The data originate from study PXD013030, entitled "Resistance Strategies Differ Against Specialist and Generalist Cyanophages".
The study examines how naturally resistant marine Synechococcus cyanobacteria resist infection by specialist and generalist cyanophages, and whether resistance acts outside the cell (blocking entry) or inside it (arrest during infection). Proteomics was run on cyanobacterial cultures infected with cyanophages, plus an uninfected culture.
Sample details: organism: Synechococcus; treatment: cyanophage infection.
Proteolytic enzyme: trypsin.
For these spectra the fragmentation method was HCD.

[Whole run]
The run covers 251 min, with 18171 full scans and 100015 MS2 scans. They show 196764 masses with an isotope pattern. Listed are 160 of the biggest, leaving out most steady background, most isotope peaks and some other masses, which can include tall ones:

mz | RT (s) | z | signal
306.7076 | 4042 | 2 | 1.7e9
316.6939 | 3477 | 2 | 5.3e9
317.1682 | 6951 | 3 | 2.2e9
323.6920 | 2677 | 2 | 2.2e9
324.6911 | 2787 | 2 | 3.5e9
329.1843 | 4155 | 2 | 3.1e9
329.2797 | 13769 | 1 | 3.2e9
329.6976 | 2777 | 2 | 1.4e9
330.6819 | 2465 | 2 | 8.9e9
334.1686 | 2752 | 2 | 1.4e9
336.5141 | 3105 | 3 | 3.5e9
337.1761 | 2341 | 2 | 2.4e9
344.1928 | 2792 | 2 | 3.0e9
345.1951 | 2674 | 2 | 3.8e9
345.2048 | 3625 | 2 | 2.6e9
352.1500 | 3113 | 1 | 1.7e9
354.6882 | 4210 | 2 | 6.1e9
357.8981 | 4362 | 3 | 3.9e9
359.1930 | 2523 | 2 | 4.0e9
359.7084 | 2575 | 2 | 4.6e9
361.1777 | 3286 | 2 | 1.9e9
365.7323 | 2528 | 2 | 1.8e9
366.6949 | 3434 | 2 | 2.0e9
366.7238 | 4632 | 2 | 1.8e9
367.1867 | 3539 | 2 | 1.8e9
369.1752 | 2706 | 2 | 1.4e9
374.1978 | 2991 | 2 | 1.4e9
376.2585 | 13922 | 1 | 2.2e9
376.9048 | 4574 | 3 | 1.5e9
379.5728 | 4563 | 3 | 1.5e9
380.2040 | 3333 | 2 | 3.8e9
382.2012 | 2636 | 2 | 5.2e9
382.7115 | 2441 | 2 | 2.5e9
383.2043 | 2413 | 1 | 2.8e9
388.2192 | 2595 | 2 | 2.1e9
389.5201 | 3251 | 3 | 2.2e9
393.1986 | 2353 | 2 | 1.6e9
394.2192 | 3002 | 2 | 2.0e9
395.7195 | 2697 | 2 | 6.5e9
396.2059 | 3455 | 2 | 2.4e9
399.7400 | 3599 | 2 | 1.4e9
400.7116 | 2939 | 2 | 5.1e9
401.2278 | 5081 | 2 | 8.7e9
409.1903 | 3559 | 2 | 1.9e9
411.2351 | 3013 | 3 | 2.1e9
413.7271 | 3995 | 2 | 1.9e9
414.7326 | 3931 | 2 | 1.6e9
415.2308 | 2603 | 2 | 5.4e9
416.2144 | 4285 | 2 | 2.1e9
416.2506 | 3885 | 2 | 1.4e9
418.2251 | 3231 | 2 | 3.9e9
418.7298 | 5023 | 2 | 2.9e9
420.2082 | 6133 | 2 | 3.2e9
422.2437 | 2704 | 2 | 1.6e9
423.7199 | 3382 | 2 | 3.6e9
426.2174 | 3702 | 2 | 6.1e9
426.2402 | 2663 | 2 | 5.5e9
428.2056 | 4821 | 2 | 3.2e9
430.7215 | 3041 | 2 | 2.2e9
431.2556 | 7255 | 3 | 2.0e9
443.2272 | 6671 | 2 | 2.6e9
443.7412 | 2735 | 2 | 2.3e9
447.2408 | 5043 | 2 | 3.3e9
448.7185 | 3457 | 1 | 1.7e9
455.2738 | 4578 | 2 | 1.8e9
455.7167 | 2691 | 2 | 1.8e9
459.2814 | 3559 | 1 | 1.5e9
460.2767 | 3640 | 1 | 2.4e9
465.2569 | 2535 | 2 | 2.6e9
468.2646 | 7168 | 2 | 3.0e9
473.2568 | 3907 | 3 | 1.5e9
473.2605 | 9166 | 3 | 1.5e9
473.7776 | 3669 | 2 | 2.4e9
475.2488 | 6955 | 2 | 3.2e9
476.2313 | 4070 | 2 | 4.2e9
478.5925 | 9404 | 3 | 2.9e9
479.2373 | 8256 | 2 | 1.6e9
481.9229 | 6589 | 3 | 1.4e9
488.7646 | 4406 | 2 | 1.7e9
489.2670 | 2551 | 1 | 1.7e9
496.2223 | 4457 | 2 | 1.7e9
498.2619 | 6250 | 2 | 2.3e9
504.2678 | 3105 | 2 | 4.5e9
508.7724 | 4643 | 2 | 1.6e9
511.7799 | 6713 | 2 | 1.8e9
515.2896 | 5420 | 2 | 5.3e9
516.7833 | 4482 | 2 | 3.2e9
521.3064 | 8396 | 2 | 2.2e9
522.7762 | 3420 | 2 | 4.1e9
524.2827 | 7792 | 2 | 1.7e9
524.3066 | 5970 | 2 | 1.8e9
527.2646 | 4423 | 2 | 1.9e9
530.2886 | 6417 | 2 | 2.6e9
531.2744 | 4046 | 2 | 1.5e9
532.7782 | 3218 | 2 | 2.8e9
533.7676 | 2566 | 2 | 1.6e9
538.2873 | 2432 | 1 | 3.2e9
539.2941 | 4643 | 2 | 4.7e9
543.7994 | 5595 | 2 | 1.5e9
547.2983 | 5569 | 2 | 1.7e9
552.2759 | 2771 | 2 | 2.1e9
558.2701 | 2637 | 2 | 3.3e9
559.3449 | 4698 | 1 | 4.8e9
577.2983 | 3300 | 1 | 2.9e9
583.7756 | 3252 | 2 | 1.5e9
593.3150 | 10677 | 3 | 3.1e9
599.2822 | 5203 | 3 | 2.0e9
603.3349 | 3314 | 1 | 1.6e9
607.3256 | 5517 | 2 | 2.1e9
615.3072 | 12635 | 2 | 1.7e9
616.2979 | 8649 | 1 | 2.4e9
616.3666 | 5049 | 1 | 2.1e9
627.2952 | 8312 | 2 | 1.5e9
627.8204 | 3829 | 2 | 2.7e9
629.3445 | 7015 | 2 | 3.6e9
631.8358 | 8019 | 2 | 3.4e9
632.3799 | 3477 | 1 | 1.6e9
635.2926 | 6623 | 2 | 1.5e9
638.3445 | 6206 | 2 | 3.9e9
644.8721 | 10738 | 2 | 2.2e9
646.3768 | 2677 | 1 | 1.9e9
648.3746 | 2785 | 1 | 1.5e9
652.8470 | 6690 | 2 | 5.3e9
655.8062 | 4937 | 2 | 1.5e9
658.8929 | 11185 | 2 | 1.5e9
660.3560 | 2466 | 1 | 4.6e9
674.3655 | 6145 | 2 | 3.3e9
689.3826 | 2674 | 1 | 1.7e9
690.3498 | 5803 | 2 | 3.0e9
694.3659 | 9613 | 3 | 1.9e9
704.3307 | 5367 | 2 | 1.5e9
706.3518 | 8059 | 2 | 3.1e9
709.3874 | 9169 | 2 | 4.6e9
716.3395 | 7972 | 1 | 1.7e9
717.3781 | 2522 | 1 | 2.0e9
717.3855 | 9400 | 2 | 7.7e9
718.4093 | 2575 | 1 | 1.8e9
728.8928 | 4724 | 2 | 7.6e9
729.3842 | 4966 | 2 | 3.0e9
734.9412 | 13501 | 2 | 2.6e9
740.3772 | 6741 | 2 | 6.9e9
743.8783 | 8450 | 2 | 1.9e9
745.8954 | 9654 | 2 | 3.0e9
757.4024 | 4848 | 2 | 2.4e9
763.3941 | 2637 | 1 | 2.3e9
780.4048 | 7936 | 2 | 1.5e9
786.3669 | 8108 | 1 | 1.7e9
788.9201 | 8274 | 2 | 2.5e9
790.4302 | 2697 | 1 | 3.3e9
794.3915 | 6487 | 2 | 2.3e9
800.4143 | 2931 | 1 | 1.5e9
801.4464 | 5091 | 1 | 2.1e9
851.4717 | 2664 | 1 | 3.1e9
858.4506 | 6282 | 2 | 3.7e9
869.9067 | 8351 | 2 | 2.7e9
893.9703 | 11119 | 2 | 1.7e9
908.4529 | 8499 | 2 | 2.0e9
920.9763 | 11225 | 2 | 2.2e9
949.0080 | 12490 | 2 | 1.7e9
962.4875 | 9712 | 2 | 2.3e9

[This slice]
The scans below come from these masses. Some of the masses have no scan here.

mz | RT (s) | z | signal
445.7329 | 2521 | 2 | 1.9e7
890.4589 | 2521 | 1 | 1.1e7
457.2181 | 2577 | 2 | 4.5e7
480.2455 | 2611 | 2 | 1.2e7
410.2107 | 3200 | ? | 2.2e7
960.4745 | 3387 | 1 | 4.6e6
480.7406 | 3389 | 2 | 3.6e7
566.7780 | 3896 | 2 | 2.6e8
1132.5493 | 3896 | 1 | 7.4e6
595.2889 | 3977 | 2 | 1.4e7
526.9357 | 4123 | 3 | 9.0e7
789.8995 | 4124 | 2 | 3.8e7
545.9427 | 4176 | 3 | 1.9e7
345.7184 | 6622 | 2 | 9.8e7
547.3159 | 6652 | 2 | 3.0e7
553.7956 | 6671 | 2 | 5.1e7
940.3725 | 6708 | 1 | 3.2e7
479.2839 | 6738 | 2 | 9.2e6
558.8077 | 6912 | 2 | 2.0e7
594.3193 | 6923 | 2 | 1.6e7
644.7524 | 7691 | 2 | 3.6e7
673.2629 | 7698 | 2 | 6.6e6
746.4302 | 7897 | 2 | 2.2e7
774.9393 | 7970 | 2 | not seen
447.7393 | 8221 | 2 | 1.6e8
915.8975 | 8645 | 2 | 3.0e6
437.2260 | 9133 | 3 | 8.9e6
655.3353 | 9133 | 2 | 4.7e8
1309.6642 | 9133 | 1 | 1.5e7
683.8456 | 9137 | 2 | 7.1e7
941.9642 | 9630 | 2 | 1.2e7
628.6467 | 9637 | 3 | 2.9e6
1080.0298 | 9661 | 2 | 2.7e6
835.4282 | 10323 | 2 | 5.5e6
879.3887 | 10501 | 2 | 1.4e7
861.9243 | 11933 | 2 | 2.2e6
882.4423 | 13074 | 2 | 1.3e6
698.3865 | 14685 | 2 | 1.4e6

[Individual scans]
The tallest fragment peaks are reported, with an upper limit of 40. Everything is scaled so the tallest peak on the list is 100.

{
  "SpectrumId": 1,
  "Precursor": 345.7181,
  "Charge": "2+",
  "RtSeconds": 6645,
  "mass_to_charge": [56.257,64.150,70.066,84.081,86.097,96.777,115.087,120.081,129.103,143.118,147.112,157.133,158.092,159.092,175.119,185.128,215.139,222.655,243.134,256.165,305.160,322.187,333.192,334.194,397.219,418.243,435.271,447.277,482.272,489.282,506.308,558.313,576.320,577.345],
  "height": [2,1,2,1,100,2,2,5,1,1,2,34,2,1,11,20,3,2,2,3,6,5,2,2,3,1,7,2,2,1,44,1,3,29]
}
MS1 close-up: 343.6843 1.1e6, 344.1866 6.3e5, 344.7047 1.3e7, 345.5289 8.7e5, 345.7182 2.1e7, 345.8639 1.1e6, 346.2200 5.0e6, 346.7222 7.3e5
Best candidate: unidentified

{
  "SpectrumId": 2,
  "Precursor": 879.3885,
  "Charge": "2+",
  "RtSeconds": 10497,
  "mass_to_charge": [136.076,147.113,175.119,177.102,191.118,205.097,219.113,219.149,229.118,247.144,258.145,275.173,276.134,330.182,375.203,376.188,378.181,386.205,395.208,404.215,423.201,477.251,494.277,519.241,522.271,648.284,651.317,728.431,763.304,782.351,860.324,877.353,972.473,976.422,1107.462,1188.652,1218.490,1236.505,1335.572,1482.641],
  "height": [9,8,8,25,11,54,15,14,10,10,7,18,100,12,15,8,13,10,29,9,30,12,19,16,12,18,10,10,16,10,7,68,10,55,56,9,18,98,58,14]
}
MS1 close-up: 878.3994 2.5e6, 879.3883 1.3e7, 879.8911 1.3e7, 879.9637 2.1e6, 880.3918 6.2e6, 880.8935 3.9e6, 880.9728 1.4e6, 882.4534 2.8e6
Best candidate: GFAFVEMVNDEDEQK 99%
Fragment matches: {"147.113": "y1", "177.102": "a2", "191.118": "internal FA-CO", "205.097": "b2", "219.113": "internal FA", "219.149": "internal FV-CO", "229.118": "internal VE", "247.144": "internal FV", "258.145": "y2-NH3", "275.173": "y2", "276.134": "b3", "376.188": "internal FVE", "386.205": "y3-H2O", "395.208": "a4", "404.215": "y3", "423.201": "b4", "494.277": "a5", "519.241": "y4", "522.271": "b5", "648.284": "y5", "651.317": "b6", "763.304": "y6", "782.351": "b7", "860.324": "y7-NH3", "877.353": "y7", "976.422": "y8", "1107.462": "y9", "1218.490": "y10-H2O", "1236.505": "y10", "1335.572": "y11", "1482.641": "y12"}

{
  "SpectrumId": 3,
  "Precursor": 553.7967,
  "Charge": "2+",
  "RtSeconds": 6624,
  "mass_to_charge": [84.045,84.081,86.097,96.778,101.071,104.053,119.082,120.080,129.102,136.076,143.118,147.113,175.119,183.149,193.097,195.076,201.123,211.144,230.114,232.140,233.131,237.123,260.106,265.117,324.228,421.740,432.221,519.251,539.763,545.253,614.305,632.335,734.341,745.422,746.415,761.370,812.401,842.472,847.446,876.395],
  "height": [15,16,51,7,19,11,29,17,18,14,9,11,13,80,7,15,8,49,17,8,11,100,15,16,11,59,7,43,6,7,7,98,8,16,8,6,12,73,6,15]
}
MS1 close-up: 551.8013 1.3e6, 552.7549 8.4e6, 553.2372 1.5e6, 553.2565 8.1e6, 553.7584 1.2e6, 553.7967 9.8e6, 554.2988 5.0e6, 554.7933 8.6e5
Best candidate: TYPILSAEGR 99%
Fragment matches: {"84.045": "E-H2O immonium", "86.097": "L/I immonium", "136.076": "Y immonium", "175.119": "y1", "183.149": "internal PI-CO", "201.123": "internal LS", "211.144": "internal PI", "232.140": "y2", "237.123": "a2", "265.117": "b2", "324.228": "internal PIL", "421.740": "y8^2+", "432.221": "y4", "519.251": "y5", "632.335": "y6", "745.422": "y7", "746.415": "b7", "842.472": "y8"}

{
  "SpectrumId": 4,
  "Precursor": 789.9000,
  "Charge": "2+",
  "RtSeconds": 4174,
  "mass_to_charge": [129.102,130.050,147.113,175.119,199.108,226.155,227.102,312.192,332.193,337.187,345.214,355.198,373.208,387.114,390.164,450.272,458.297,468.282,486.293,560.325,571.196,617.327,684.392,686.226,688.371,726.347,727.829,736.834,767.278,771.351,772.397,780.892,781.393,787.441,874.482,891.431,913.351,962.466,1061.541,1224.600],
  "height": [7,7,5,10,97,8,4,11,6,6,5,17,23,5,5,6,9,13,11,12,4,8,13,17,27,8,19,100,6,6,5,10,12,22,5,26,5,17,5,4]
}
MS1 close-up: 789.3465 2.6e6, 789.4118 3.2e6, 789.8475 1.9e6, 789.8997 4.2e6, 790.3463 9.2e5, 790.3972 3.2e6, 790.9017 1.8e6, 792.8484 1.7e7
Best candidate: KPEYVAPGGNAYGQK 99%
Fragment matches: {"129.102": "y1-H2O", "147.113": "y1", "226.155": "b2", "332.193": "y3", "337.187": "b3-H2O", "355.198": "b3", "390.164": "internal PEY", "617.327": "b5", "688.371": "b6", "780.892": "parent-H2O^2+", "781.393": "parent-NH3^2+", "891.431": "y9", "962.466": "y10", "1061.541": "y11", "1224.600": "y12"}

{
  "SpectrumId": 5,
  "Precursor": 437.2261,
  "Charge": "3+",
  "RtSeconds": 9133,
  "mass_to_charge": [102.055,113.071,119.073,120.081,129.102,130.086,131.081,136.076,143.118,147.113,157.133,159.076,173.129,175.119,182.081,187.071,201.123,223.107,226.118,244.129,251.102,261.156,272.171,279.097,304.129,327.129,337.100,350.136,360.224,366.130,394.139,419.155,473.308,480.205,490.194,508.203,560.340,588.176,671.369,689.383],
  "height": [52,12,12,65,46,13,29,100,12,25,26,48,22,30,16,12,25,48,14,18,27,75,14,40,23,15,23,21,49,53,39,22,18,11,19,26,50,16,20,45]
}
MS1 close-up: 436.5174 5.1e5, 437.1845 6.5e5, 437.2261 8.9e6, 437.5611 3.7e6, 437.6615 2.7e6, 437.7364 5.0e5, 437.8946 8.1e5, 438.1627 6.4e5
Best candidate: ASYDAIESLVNK 99%
Fragment matches: {"102.055": "E immonium", "129.102": "y1-H2O", "130.086": "y1-NH3", "131.081": "y2^2+", "136.076": "Y immonium", "147.113": "y1", "159.076": "b2", "173.129": "internal SL-CO", "187.071": "internal DA", "201.123": "internal SL", "223.107": "internal SY-CO", "244.129": "y2-NH3", "251.102": "internal SY", "261.156": "y2", "279.097": "internal YD", "304.129": "b3-H2O", "350.136": "internal YDA", "360.224": "y3", "366.130": "internal SYD", "419.155": "b4-H2O", "473.308": "y4", "490.194": "b5-H2O", "508.203": "b5", "560.340": "y5", "671.369": "y6-H2O", "689.383": "y6"}

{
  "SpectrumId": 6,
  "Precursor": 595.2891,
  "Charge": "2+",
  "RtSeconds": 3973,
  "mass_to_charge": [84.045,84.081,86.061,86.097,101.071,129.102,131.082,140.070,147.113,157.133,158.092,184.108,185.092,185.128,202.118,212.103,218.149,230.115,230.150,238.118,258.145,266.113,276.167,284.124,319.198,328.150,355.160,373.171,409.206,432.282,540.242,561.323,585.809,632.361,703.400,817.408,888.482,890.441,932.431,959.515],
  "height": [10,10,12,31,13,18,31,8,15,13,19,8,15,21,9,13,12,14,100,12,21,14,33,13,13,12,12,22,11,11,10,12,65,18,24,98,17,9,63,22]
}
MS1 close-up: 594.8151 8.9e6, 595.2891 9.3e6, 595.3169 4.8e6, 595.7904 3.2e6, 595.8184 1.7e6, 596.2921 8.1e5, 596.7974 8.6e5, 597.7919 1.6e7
Best candidate: unknown

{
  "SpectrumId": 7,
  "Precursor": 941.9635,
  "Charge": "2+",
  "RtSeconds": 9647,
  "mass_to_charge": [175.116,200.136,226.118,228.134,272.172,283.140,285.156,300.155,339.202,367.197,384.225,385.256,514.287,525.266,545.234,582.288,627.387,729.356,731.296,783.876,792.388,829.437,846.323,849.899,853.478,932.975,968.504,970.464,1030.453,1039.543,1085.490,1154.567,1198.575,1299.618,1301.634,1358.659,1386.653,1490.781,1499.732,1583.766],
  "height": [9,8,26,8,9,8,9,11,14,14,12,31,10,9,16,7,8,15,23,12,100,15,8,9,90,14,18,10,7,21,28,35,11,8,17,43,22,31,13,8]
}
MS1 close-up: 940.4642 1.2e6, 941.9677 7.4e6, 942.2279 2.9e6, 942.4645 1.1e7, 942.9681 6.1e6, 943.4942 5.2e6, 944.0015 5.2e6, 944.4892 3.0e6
Best candidate: IADPQGFDADPELEPLR 99%
Fragment matches: {"226.118": "internal PQ", "283.140": "internal PQG", "300.155": "b3", "385.256": "y3", "525.266": "b5", "545.234": "internal PQGFD", "582.288": "b6", "627.387": "y5", "729.356": "b7", "783.876": "y14-NH3^2+", "792.388": "y14^2+", "849.899": "y15^2+", "853.478": "y7", "968.504": "y8", "1030.453": "b10", "1039.543": "y9", "1154.567": "y10", "1301.634": "y11", "1358.659": "y12", "1583.766": "y14"}

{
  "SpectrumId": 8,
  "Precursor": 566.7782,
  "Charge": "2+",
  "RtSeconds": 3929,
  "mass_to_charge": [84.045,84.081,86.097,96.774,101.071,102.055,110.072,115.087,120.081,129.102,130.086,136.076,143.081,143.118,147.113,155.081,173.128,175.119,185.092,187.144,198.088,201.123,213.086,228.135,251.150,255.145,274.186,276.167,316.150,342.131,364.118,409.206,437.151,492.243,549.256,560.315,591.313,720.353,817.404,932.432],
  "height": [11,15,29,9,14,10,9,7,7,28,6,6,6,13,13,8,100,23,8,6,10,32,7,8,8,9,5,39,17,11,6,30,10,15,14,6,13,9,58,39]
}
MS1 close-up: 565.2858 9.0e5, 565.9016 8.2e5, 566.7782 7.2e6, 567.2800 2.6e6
Best candidate: TVDPEVTDTR 99%
Fragment matches: {"84.045": "E-H2O immonium", "102.055": "E immonium", "173.128": "a2", "175.119": "y1", "185.092": "internal DP-CO", "201.123": "b2", "213.086": "internal DP", "276.167": "y2", "316.150": "b3", "342.131": "internal DPE", "409.206": "y7^2+", "492.243": "y4", "591.313": "y5", "720.353": "y6", "817.404": "y7", "932.432": "y8"}

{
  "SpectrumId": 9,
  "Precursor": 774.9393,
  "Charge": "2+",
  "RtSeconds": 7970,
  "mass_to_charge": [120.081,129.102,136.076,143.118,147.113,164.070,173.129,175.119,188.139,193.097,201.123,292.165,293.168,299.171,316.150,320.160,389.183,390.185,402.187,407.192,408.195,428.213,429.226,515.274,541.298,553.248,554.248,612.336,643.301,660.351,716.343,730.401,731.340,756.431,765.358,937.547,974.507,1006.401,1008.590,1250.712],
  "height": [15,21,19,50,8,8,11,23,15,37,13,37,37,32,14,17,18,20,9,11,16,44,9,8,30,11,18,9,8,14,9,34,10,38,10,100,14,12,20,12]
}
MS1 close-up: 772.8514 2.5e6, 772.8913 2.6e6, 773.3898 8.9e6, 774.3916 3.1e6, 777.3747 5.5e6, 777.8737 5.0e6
Best candidate: (cam)-LQELAPPGAVQQLK 40%; other 60%
Fragment matches: {"129.102": "y1-H2O", "143.118": "a1", "147.113": "y1", "299.171": "b2", "428.213": "b3", "541.298": "b4", "612.336": "b5", "937.547": "y9", "1008.590": "y10", "1250.712": "y12"}

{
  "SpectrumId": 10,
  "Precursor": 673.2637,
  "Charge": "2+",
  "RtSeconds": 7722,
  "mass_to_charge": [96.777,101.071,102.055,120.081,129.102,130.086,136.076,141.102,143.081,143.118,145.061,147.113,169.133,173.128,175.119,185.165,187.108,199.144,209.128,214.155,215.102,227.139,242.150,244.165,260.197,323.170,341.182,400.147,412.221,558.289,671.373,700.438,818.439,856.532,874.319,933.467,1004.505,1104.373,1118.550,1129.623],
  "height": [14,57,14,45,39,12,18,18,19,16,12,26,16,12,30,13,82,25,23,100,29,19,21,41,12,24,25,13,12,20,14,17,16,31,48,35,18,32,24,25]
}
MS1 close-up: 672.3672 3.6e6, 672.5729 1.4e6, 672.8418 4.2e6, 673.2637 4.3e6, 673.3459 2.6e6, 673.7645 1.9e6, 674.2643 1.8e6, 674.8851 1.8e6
Best candidate: (cam)-ALDDPFDDHED 30%; other 70%
Fragment matches: {"101.071": "a1", "102.055": "E immonium", "120.081": "F immonium", "214.155": "a2", "242.150": "b2", "400.147": "y3", "874.319": "y7", "1104.373": "y9"}

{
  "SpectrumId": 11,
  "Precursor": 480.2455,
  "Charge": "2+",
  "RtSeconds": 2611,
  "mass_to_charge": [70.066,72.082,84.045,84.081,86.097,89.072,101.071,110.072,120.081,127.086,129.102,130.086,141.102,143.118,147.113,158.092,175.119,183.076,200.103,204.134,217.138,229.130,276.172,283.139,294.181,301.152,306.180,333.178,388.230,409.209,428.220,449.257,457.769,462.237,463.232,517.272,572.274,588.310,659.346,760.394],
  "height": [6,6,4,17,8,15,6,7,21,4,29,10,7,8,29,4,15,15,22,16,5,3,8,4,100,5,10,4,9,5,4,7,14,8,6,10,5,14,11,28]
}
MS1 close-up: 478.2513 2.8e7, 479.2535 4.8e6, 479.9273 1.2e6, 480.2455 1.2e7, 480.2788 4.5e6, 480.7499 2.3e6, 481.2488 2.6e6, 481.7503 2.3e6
Best candidate: AQTAAEAAAR 90%
Fragment matches: {"84.045": "E-H2O immonium", "101.071": "Q immonium", "158.092": "y1-NH3", "175.119": "y1", "183.076": "b2-NH3", "200.103": "b2", "229.130": "y2-NH3", "283.139": "b3-H2O", "301.152": "b3", "388.230": "y4", "517.272": "y5", "588.310": "y6", "659.346": "y7", "760.394": "y8"}

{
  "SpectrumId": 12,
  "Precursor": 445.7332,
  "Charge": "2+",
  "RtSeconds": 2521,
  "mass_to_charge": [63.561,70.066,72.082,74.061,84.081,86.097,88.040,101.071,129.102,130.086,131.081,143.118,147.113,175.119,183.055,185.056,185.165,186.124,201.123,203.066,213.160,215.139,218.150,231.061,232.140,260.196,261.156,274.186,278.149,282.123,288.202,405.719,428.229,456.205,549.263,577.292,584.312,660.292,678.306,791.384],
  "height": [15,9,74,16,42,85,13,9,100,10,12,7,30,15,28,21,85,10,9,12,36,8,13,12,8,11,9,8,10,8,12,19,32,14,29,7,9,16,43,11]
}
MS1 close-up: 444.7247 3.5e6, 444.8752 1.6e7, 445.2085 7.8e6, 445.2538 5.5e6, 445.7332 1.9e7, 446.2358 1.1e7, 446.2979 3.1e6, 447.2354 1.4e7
Best candidate: VLEGSGSNK 99%
Fragment matches: {"72.082": "V immonium", "84.081": "K-NH3 immonium", "86.097": "L/I immonium", "129.102": "y1-H2O", "130.086": "y1-NH3", "147.113": "y1", "185.165": "a2", "213.160": "b2", "261.156": "y2", "549.263": "y6", "660.292": "y7-H2O", "678.306": "y7", "791.384": "y8"}

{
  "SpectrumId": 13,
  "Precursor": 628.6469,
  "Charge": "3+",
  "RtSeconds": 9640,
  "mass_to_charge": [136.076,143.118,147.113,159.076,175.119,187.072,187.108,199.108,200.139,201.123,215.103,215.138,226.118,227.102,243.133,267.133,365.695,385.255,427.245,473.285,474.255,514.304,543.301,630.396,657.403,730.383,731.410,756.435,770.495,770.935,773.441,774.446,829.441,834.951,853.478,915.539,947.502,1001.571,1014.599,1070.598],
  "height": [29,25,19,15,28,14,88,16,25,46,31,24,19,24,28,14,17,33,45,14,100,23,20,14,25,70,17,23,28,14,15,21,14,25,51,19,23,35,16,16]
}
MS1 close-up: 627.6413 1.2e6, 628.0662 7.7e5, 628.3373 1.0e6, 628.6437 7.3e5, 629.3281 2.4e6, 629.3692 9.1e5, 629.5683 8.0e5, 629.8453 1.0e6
Best candidate: IADPQGFDADPELEPLR via the M+1 peak 90%
Fragment matches: {"175.119": "y1", "385.255": "y3", "427.245": "y7^2+", "514.304": "y4", "756.435": "y6", "853.478": "y7"}

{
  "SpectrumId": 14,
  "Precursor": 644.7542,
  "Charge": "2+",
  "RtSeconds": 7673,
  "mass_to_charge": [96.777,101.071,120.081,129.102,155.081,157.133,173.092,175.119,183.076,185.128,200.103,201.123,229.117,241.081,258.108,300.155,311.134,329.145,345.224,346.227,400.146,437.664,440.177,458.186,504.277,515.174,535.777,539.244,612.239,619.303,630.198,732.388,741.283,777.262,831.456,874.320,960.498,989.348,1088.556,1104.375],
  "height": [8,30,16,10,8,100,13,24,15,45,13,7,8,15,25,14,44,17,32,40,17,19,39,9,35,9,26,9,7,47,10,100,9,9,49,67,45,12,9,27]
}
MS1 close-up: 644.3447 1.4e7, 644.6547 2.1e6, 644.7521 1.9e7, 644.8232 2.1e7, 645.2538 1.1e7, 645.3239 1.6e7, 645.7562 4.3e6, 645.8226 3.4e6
Best candidate: ALDDPFDDHED 99%
Fragment matches: {"120.081": "F immonium", "157.133": "a2", "185.128": "b2", "300.155": "b3", "400.146": "y3", "437.664": "y7^2+", "515.174": "y4", "612.239": "internal PFDDH", "630.198": "y5", "741.283": "internal PFDDHE", "777.262": "y6", "874.320": "y7", "989.348": "y8", "1104.375": "y9"}
Another precursor seems to contribute: EAQEVLDSLER, charge 2, m/z 644.82; its peaks: y1 175.119, b3 329.145, b4 458.186, y4 504.277, y5 619.303, y6 732.388, y7 831.456, y8 960.498, y9 1088.556

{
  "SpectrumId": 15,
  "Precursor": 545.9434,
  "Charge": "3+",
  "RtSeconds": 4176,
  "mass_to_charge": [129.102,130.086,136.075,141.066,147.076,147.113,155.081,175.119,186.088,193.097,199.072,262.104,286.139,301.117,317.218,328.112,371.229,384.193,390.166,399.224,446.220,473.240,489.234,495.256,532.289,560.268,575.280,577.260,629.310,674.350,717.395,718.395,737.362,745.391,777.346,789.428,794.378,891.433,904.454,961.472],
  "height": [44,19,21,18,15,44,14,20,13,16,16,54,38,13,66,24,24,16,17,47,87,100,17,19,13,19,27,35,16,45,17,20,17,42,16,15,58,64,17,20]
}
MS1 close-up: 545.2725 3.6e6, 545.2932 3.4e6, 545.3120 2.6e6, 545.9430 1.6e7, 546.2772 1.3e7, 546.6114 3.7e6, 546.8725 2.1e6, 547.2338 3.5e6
Best candidate: KPE(cam)YVAPGGNAYGQK 25%; (cam)-KPEYVAPGGNAYGQK 25%; K(cam)PEYVAPGGNAYGQK 5%; other 45%
Fragment matches, taking the likeliest candidate: {"129.102": "y1-H2O", "130.086": "y1-NH3", "136.075": "Y immonium", "147.113": "y1", "446.220": "y9^2+", "495.256": "y4", "575.280": "b4", "674.350": "b5", "717.395": "a6", "737.362": "y7", "745.391": "b6", "777.346": "y8-NH3", "794.378": "y8", "891.433": "y9"}

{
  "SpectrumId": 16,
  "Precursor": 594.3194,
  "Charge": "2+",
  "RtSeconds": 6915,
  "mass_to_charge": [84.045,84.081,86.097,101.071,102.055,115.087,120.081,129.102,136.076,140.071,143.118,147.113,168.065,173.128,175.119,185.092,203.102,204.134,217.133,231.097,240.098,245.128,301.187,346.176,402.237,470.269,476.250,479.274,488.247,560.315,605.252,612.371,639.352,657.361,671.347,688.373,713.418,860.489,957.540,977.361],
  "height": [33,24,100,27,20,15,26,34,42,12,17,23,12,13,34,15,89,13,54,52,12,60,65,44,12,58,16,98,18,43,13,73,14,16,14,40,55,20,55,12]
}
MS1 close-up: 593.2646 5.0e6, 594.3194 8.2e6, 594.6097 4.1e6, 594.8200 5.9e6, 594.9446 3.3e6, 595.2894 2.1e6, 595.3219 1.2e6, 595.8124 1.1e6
Best candidate: TEPFTPLTPGK 99%
Fragment matches: {"84.045": "E-H2O immonium", "84.081": "K-NH3 immonium", "86.097": "L/I immonium", "102.055": "E immonium", "120.081": "F immonium", "129.102": "y1-H2O", "147.113": "y1", "203.102": "a2", "204.134": "y2", "217.133": "internal PF-CO", "231.097": "b2", "245.128": "internal PF", "301.187": "y3", "346.176": "internal PFT", "402.237": "y4", "470.269": "y9-H2O^2+", "479.274": "y9^2+", "612.371": "y6", "657.361": "internal PFTPLT", "713.418": "y7", "860.489": "y8", "957.540": "y9"}

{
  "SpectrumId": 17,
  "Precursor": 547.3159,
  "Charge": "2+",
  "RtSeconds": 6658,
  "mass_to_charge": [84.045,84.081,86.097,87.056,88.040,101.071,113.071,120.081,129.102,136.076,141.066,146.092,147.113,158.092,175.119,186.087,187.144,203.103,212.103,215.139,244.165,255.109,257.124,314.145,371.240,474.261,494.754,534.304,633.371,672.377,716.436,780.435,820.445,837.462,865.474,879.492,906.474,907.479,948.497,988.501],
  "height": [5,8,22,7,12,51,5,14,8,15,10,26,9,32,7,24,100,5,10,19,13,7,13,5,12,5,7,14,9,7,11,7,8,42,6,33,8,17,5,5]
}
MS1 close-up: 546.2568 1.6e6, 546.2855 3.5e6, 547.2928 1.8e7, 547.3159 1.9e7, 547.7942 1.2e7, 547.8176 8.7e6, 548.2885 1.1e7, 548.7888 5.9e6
Best candidate: TIYNTLAVAK 90%
Fragment matches: {"84.081": "K-NH3 immonium", "86.097": "L/I immonium", "87.056": "N immonium", "129.102": "y1-H2O", "136.076": "Y immonium", "147.113": "y1", "187.144": "a2", "215.139": "b2", "716.436": "y7", "879.492": "y8"}

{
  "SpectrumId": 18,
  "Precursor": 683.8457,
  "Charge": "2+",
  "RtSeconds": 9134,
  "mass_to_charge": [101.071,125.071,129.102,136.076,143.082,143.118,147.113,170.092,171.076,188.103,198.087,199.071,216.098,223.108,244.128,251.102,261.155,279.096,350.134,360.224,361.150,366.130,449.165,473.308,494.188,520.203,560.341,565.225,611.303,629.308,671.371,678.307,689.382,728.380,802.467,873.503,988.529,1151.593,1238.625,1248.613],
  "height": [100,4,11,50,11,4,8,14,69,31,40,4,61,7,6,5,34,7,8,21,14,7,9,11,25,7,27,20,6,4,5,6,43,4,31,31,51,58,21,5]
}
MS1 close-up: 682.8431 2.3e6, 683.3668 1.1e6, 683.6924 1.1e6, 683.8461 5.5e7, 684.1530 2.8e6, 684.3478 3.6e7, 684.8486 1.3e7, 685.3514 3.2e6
Relative to scan 5, the neutral mass is about 57.02 Da heavier. Shared peaks include that scan's y1, y2, y3, y4, y5 and y6. Shifted by that mass: scan 5's b2 to 216.098, b5 to 565.225.
Best candidate: (cam)-ASYDAIESLVNK 85%; other 15%
Fragment matches: {"101.071": "a1", "129.102": "y1-H2O", "136.076": "Y immonium", "147.113": "y1", "188.103": "a2", "198.087": "b2-H2O", "216.098": "b2", "223.108": "internal SY-CO", "244.128": "y2-NH3", "251.102": "internal SY", "261.155": "y2", "279.096": "internal YD", "350.134": "internal YDA", "360.224": "y3", "361.150": "b3-H2O", "366.130": "internal SYD", "473.308": "y4", "494.188": "b4", "560.341": "y5", "565.225": "b5", "611.303": "y11-NH3^2+", "671.371": "y6-H2O", "678.307": "b6", "689.382": "y6", "802.467": "y7", "873.503": "y8", "988.529": "y9", "1151.593": "y10", "1238.625": "y11"}

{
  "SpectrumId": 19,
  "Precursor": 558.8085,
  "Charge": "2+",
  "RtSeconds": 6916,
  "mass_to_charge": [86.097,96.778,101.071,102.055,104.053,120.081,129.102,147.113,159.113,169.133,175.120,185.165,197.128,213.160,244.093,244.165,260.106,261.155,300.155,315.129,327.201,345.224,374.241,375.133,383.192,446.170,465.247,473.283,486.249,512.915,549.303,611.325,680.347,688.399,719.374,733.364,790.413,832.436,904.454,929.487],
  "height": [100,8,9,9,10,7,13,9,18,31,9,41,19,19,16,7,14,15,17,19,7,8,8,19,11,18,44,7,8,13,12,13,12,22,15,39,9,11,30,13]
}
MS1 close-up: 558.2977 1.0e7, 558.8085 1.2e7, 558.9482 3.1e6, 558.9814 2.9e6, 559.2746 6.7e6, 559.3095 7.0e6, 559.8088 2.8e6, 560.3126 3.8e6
Best candidate: VLNAMELAQK 90%
Fragment matches: {"86.097": "L/I immonium", "101.071": "Q immonium", "102.055": "E immonium", "104.053": "M immonium", "129.102": "y1-H2O", "147.113": "y1", "185.165": "a2", "213.160": "b2", "327.201": "b3", "446.170": "internal NAME", "719.374": "y6", "790.413": "y7", "904.454": "y8"}

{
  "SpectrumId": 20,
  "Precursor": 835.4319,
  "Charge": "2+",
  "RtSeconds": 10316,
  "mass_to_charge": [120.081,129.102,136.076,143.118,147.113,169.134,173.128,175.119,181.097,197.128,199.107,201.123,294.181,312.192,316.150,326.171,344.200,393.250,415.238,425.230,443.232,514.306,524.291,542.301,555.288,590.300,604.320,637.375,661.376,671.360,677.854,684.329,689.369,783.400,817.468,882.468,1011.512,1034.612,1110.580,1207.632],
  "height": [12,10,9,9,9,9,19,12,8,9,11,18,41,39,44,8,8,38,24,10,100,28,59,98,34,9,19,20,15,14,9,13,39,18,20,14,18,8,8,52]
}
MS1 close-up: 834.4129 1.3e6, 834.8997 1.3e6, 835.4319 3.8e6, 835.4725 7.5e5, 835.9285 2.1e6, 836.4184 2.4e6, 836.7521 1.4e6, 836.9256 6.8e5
Best candidate: SLDFPVEVVEPGPER 90%
Fragment matches: {"120.081": "F immonium", "173.128": "a2", "175.119": "y1", "201.123": "b2", "316.150": "b3", "326.171": "internal PVE", "344.200": "internal FPV", "555.288": "y5", "604.320": "y11^2+", "677.854": "y12^2+", "684.329": "y6", "783.400": "y7", "882.468": "y8", "1011.512": "y9", "1110.580": "y10", "1207.632": "y11"}

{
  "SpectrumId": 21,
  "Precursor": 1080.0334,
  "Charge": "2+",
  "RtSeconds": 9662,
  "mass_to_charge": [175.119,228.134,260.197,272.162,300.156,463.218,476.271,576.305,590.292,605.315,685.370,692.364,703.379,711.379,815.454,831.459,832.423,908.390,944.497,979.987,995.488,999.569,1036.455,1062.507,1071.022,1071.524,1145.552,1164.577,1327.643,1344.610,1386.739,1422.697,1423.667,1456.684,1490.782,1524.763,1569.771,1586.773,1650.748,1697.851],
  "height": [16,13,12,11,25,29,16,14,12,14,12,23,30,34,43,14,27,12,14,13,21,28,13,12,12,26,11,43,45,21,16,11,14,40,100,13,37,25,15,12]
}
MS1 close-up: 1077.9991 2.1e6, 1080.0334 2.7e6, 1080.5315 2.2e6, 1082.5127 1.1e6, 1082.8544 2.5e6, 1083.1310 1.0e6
Best candidate: AEFNKLEYGYEPIESELK 99%
Fragment matches: {"260.197": "y2", "463.218": "internal LEYG", "476.271": "y4", "590.292": "b5", "605.315": "y5", "685.370": "b6-H2O", "703.379": "b6", "815.454": "y7", "832.423": "b7", "944.497": "y8", "979.987": "y16^2+", "995.488": "b8", "1071.022": "parent-H2O^2+", "1071.524": "parent-NH3^2+", "1164.577": "y10", "1327.643": "y11", "1344.610": "b11", "1423.667": "b12-H2O", "1456.684": "y12", "1569.771": "y13", "1697.851": "y14"}

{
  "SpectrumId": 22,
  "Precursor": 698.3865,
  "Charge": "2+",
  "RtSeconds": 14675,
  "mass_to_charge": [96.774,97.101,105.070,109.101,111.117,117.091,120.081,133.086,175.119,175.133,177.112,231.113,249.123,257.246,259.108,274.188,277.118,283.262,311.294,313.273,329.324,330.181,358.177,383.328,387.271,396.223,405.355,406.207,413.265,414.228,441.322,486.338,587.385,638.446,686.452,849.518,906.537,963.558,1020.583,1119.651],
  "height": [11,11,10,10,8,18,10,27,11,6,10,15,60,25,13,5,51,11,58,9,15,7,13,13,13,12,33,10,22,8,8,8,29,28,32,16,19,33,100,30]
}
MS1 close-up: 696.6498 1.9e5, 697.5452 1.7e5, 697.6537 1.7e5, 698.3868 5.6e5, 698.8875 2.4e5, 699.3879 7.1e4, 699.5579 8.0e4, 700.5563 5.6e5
Best candidate: EFVGGGYVTVLVR 99%
Fragment matches: {"120.081": "F immonium", "175.119": "y1", "249.123": "a2", "259.108": "b2-H2O", "274.188": "y2", "277.118": "b2", "358.177": "b3-H2O", "387.271": "y3", "486.338": "y4", "587.385": "y5", "686.452": "y6", "849.518": "y7", "906.537": "y8", "963.558": "y9", "1020.583": "y10", "1119.651": "y11"}

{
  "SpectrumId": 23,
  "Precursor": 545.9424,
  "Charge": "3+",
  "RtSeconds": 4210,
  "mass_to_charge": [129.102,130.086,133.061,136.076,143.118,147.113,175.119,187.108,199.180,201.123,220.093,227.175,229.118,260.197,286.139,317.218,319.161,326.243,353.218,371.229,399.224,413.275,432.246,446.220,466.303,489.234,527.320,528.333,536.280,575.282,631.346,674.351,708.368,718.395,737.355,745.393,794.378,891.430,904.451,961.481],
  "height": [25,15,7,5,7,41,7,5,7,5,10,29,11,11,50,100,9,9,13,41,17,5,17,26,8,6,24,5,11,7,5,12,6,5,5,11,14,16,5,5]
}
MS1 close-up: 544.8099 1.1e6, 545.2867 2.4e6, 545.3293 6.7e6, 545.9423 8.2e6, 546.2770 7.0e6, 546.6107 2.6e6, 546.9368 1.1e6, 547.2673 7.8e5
Best candidate: KPE(cam)YVAPGGNAYGQK 20%; (cam)-KPEYVAPGGNAYGQK 10%; other 70%
Fragment matches, taking the likeliest candidate: {"129.102": "y1-H2O", "130.086": "y1-NH3", "136.076": "Y immonium", "147.113": "y1", "446.220": "y9^2+", "575.282": "b4", "674.351": "b5", "737.355": "y7", "745.393": "b6", "794.378": "y8", "891.430": "y9"}

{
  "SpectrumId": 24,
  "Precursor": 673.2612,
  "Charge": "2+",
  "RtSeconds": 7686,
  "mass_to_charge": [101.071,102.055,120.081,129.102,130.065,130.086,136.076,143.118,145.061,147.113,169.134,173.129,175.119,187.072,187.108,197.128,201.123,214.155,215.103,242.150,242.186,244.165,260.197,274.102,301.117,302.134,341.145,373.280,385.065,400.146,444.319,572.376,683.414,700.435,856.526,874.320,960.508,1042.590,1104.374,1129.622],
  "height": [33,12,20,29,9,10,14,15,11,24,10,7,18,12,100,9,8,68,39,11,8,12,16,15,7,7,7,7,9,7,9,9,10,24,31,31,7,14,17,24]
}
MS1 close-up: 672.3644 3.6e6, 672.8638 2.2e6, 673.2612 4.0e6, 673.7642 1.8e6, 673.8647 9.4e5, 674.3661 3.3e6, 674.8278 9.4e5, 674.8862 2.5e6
Best candidate: (cam)-ALDDPFDDHED 35%; other 65%
Fragment matches: {"101.071": "a1", "102.055": "E immonium", "120.081": "F immonium", "214.155": "a2", "242.150": "b2", "400.146": "y3", "874.320": "y7", "1104.374": "y9"}

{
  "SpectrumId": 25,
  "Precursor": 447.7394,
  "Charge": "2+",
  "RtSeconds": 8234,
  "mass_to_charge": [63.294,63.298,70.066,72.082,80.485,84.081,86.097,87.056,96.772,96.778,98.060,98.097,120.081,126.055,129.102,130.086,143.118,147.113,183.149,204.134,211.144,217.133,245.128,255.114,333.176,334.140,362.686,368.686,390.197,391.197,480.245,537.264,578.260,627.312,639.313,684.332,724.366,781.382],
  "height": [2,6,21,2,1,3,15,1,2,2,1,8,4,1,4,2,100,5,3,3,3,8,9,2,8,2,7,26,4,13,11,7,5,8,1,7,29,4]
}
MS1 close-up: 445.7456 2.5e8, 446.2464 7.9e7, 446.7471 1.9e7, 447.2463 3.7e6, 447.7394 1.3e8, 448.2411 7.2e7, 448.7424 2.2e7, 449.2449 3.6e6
Best candidate: LPFFGE(cam)K 55%; (cam)-LPFFGEK 15%; other 30%
Fragment matches, taking the likeliest candidate: {"70.066": "P immonium", "84.081": "K-NH3 immonium", "86.097": "L/I immonium", "120.081": "F immonium", "129.102": "y1-H2O", "130.086": "y1-NH3", "147.113": "y1", "183.149": "a2", "211.144": "b2", "333.176": "y2", "390.197": "y3", "391.197": "y6^2+", "537.264": "y4", "684.332": "y5", "781.382": "y6"}

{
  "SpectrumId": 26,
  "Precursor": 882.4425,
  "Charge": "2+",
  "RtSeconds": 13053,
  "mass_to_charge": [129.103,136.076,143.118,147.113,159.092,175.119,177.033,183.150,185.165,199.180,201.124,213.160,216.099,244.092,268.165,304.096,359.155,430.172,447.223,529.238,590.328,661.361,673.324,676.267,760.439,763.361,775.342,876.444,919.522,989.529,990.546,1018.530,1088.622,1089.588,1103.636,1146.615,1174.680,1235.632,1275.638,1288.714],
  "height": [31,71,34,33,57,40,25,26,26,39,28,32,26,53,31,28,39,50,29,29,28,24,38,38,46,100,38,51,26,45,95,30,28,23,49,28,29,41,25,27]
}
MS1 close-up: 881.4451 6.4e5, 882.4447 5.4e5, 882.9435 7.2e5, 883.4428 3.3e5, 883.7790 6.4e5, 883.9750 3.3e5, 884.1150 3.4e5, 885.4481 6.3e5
Best candidate: (cam)-ADWVM(ox)VLLPDEFQK 70%; other 30%
Fragment matches: {"129.103": "y1-H2O", "147.113": "y1", "159.092": "W immonium", "216.099": "a2", "244.092": "b2", "430.172": "b3", "529.238": "b4", "763.361": "y6", "775.342": "b6", "876.444": "y7", "989.529": "y8", "1235.632": "y10"}

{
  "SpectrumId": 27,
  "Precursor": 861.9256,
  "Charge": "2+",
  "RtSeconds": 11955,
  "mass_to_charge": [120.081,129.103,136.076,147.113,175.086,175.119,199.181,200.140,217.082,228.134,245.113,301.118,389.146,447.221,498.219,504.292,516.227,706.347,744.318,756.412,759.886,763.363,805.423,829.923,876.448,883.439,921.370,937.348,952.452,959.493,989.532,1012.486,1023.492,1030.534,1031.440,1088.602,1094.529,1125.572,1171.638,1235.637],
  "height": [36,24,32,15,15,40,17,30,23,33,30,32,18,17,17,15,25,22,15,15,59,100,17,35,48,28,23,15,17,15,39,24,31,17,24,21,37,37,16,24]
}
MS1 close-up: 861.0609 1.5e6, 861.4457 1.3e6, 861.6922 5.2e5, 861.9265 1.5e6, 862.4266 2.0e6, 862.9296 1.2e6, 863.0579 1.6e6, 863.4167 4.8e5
Best candidate: ADW(ox)VM(ox)VLLPDEFQK 70%; other 30%
Fragment matches: {"120.081": "F immonium", "129.103": "y1-H2O", "147.113": "y1", "389.146": "b3", "759.886": "y12-H2O^2+", "763.363": "y6", "829.923": "parent-CH4SO^2+", "876.448": "y7", "989.532": "y8", "1088.602": "y9", "1171.638": "y10-CH4SO", "1235.637": "y10"}

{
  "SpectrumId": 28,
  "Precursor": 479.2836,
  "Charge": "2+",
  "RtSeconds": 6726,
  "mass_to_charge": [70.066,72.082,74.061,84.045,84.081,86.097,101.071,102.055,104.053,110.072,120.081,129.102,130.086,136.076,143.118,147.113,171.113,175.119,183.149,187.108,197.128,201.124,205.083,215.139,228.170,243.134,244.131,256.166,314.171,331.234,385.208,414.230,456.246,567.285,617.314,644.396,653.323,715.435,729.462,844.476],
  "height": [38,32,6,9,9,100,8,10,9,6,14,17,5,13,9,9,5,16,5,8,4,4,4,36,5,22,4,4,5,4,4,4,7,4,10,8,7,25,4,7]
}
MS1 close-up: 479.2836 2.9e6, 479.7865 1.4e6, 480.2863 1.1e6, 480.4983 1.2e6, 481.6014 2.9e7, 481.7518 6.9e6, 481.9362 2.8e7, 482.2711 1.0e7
Best candidate: LEAALEAIK 99%
Fragment matches: {"84.045": "E-H2O immonium", "84.081": "K-NH3 immonium", "86.097": "L/I immonium", "102.055": "E immonium", "129.102": "y1-H2O", "130.086": "y1-NH3", "147.113": "y1", "215.139": "a2", "243.134": "b2", "256.166": "internal AAL", "314.171": "b3", "331.234": "y3", "385.208": "b4", "414.230": "y8-NH3^2+", "644.396": "y6", "715.435": "y7", "844.476": "y8"}

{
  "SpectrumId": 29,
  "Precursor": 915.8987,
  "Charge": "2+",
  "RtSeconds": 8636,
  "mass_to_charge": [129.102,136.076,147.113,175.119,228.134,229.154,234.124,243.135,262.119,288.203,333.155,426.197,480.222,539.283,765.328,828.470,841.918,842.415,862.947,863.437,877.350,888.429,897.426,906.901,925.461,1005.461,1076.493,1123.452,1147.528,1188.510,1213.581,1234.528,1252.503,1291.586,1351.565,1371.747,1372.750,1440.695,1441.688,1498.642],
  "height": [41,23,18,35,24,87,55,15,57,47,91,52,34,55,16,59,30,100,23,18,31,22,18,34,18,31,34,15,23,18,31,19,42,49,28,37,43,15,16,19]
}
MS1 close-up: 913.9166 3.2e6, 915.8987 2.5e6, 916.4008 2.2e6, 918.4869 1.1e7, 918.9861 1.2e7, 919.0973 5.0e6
Best candidate: (cam)-GFAFVEM(ox)VNDEDEQK 60%; other 40%
Fragment matches: {"129.102": "y1-H2O", "147.113": "y1", "234.124": "a2", "262.119": "b2", "333.155": "b3", "480.222": "b4", "877.350": "y7", "1123.452": "y9", "1252.503": "y10", "1351.565": "y11", "1498.642": "y12"}

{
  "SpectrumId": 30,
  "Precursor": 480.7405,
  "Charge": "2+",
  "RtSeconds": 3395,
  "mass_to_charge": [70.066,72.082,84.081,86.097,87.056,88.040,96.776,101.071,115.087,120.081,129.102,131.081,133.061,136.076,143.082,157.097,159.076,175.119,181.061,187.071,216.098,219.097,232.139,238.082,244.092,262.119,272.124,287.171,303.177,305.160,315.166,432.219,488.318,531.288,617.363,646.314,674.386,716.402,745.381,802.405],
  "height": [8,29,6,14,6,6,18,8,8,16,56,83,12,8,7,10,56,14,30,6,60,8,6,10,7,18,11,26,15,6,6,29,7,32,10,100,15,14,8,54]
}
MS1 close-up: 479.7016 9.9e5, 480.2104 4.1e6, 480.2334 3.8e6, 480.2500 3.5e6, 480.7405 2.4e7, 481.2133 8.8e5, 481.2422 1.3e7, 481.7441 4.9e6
Best candidate: SAGVDVEAGR 99%
Fragment matches: {"72.082": "V immonium", "88.040": "D immonium", "129.102": "internal GV-CO", "131.081": "a2", "157.097": "internal GV", "159.076": "b2", "175.119": "y1", "216.098": "b3", "232.139": "y2", "272.124": "internal GVD", "287.171": "a4", "303.177": "y3", "315.166": "b4", "432.219": "y4", "531.288": "y5", "646.314": "y6", "745.381": "y7", "802.405": "y8"}

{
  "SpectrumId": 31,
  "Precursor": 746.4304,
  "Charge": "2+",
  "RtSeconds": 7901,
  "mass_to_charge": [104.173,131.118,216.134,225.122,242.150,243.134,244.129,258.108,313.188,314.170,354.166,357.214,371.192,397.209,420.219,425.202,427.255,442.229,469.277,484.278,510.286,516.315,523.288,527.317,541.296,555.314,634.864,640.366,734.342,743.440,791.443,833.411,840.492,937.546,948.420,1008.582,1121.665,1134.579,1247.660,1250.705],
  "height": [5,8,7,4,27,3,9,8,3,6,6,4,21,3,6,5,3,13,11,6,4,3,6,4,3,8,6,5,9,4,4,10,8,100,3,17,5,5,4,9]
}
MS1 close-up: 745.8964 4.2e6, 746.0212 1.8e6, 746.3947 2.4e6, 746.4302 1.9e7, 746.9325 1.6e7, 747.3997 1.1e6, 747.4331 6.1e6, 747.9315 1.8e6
Best candidate: LQELAPPGAVQQLK 99%
Fragment matches: {"225.122": "b2-NH3", "242.150": "b2", "243.134": "internal EL", "258.108": "internal QE", "314.170": "internal ELA", "354.166": "b3-NH3", "371.192": "b3", "442.229": "internal QELA", "469.277": "y9^2+", "484.278": "b4", "516.315": "y4", "527.317": "a5", "555.314": "b5", "743.440": "y7", "840.492": "y8", "937.546": "y9", "1008.582": "y10", "1121.665": "y11", "1250.705": "y12"}

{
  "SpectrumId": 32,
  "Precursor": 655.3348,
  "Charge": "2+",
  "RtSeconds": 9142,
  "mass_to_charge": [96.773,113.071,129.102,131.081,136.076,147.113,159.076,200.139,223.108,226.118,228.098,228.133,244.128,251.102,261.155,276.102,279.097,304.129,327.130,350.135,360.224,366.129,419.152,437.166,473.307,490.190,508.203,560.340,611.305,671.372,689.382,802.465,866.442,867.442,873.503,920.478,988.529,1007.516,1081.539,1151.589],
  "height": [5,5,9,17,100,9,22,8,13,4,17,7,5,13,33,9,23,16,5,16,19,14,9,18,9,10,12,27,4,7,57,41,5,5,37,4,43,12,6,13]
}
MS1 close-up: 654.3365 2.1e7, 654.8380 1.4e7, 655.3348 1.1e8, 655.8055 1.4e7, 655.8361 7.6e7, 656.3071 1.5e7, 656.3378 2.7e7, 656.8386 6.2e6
Same neutral mass as scan 5, in a different charge state and at about the same time. The peaks in common include scan 5's b2, b5, y1, y2, y3, y4, y5 and y6.
Best candidate: ASYDAIESLVNK 99%
Fragment matches: {"129.102": "y1-H2O", "131.081": "a2", "136.076": "Y immonium", "147.113": "y1", "159.076": "b2", "223.108": "internal SY-CO", "244.128": "y2-NH3", "251.102": "internal SY", "261.155": "y2", "279.097": "internal YD", "304.129": "b3-H2O", "350.135": "internal YDA", "360.224": "y3", "366.129": "internal SYD", "419.152": "b4-H2O", "437.166": "b4", "473.307": "y4", "490.190": "b5-H2O", "508.203": "b5", "560.340": "y5", "611.305": "y11-NH3^2+", "671.372": "y6-H2O", "689.382": "y6", "802.465": "y7", "873.503": "y8", "988.529": "y9", "1151.589": "y10"}

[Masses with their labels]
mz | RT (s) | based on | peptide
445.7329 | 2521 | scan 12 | VLEGSGSNK
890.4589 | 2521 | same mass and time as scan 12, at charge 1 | VLEGSGSNK
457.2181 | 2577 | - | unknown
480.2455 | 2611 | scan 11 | AQTAAEAAAR
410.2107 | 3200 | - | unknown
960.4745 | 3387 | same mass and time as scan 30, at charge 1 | SAGVDVEAGR
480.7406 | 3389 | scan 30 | SAGVDVEAGR
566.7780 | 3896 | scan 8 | TVDPEVTDTR
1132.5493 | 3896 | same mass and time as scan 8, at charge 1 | TVDPEVTDTR
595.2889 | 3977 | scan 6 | unknown
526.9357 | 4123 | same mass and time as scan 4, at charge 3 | KPEYVAPGGNAYGQK
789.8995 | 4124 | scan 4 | KPEYVAPGGNAYGQK
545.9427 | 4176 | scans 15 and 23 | KPE(cam)YVAPGGNAYGQK (only a guess)
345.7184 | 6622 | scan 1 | unknown
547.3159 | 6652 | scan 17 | TIYNTLAVAK
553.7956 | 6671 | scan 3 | TYPILSAEGR
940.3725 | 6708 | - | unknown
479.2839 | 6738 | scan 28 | LEAALEAIK
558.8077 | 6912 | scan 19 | VLNAMELAQK
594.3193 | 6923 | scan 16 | TEPFTPLTPGK
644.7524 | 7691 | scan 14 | ALDDPFDDHED
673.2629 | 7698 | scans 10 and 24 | (cam)-ALDDPFDDHED (only a guess)
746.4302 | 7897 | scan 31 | LQELAPPGAVQQLK
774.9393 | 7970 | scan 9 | (cam)-LQELAPPGAVQQLK (only a guess)
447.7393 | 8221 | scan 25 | LPFFGE(cam)K (uncertain)
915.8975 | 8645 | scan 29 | (cam)-GFAFVEM(ox)VNDEDEQK (uncertain)
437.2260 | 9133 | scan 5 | ASYDAIESLVNK
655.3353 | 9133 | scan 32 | ASYDAIESLVNK
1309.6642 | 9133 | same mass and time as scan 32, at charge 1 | ASYDAIESLVNK
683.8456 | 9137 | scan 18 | (cam)-ASYDAIESLVNK
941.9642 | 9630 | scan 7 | IADPQGFDADPELEPLR
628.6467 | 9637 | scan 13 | IADPQGFDADPELEPLR via the M+1 peak
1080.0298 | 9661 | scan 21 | AEFNKLEYGYEPIESELK
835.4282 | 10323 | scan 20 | SLDFPVEVVEPGPER
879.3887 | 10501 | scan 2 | GFAFVEMVNDEDEQK
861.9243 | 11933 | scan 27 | ADW(ox)VM(ox)VLLPDEFQK (uncertain)
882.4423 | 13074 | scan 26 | (cam)-ADWVM(ox)VLLPDEFQK (uncertain)
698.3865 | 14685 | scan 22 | EFVGGGYVTVLVR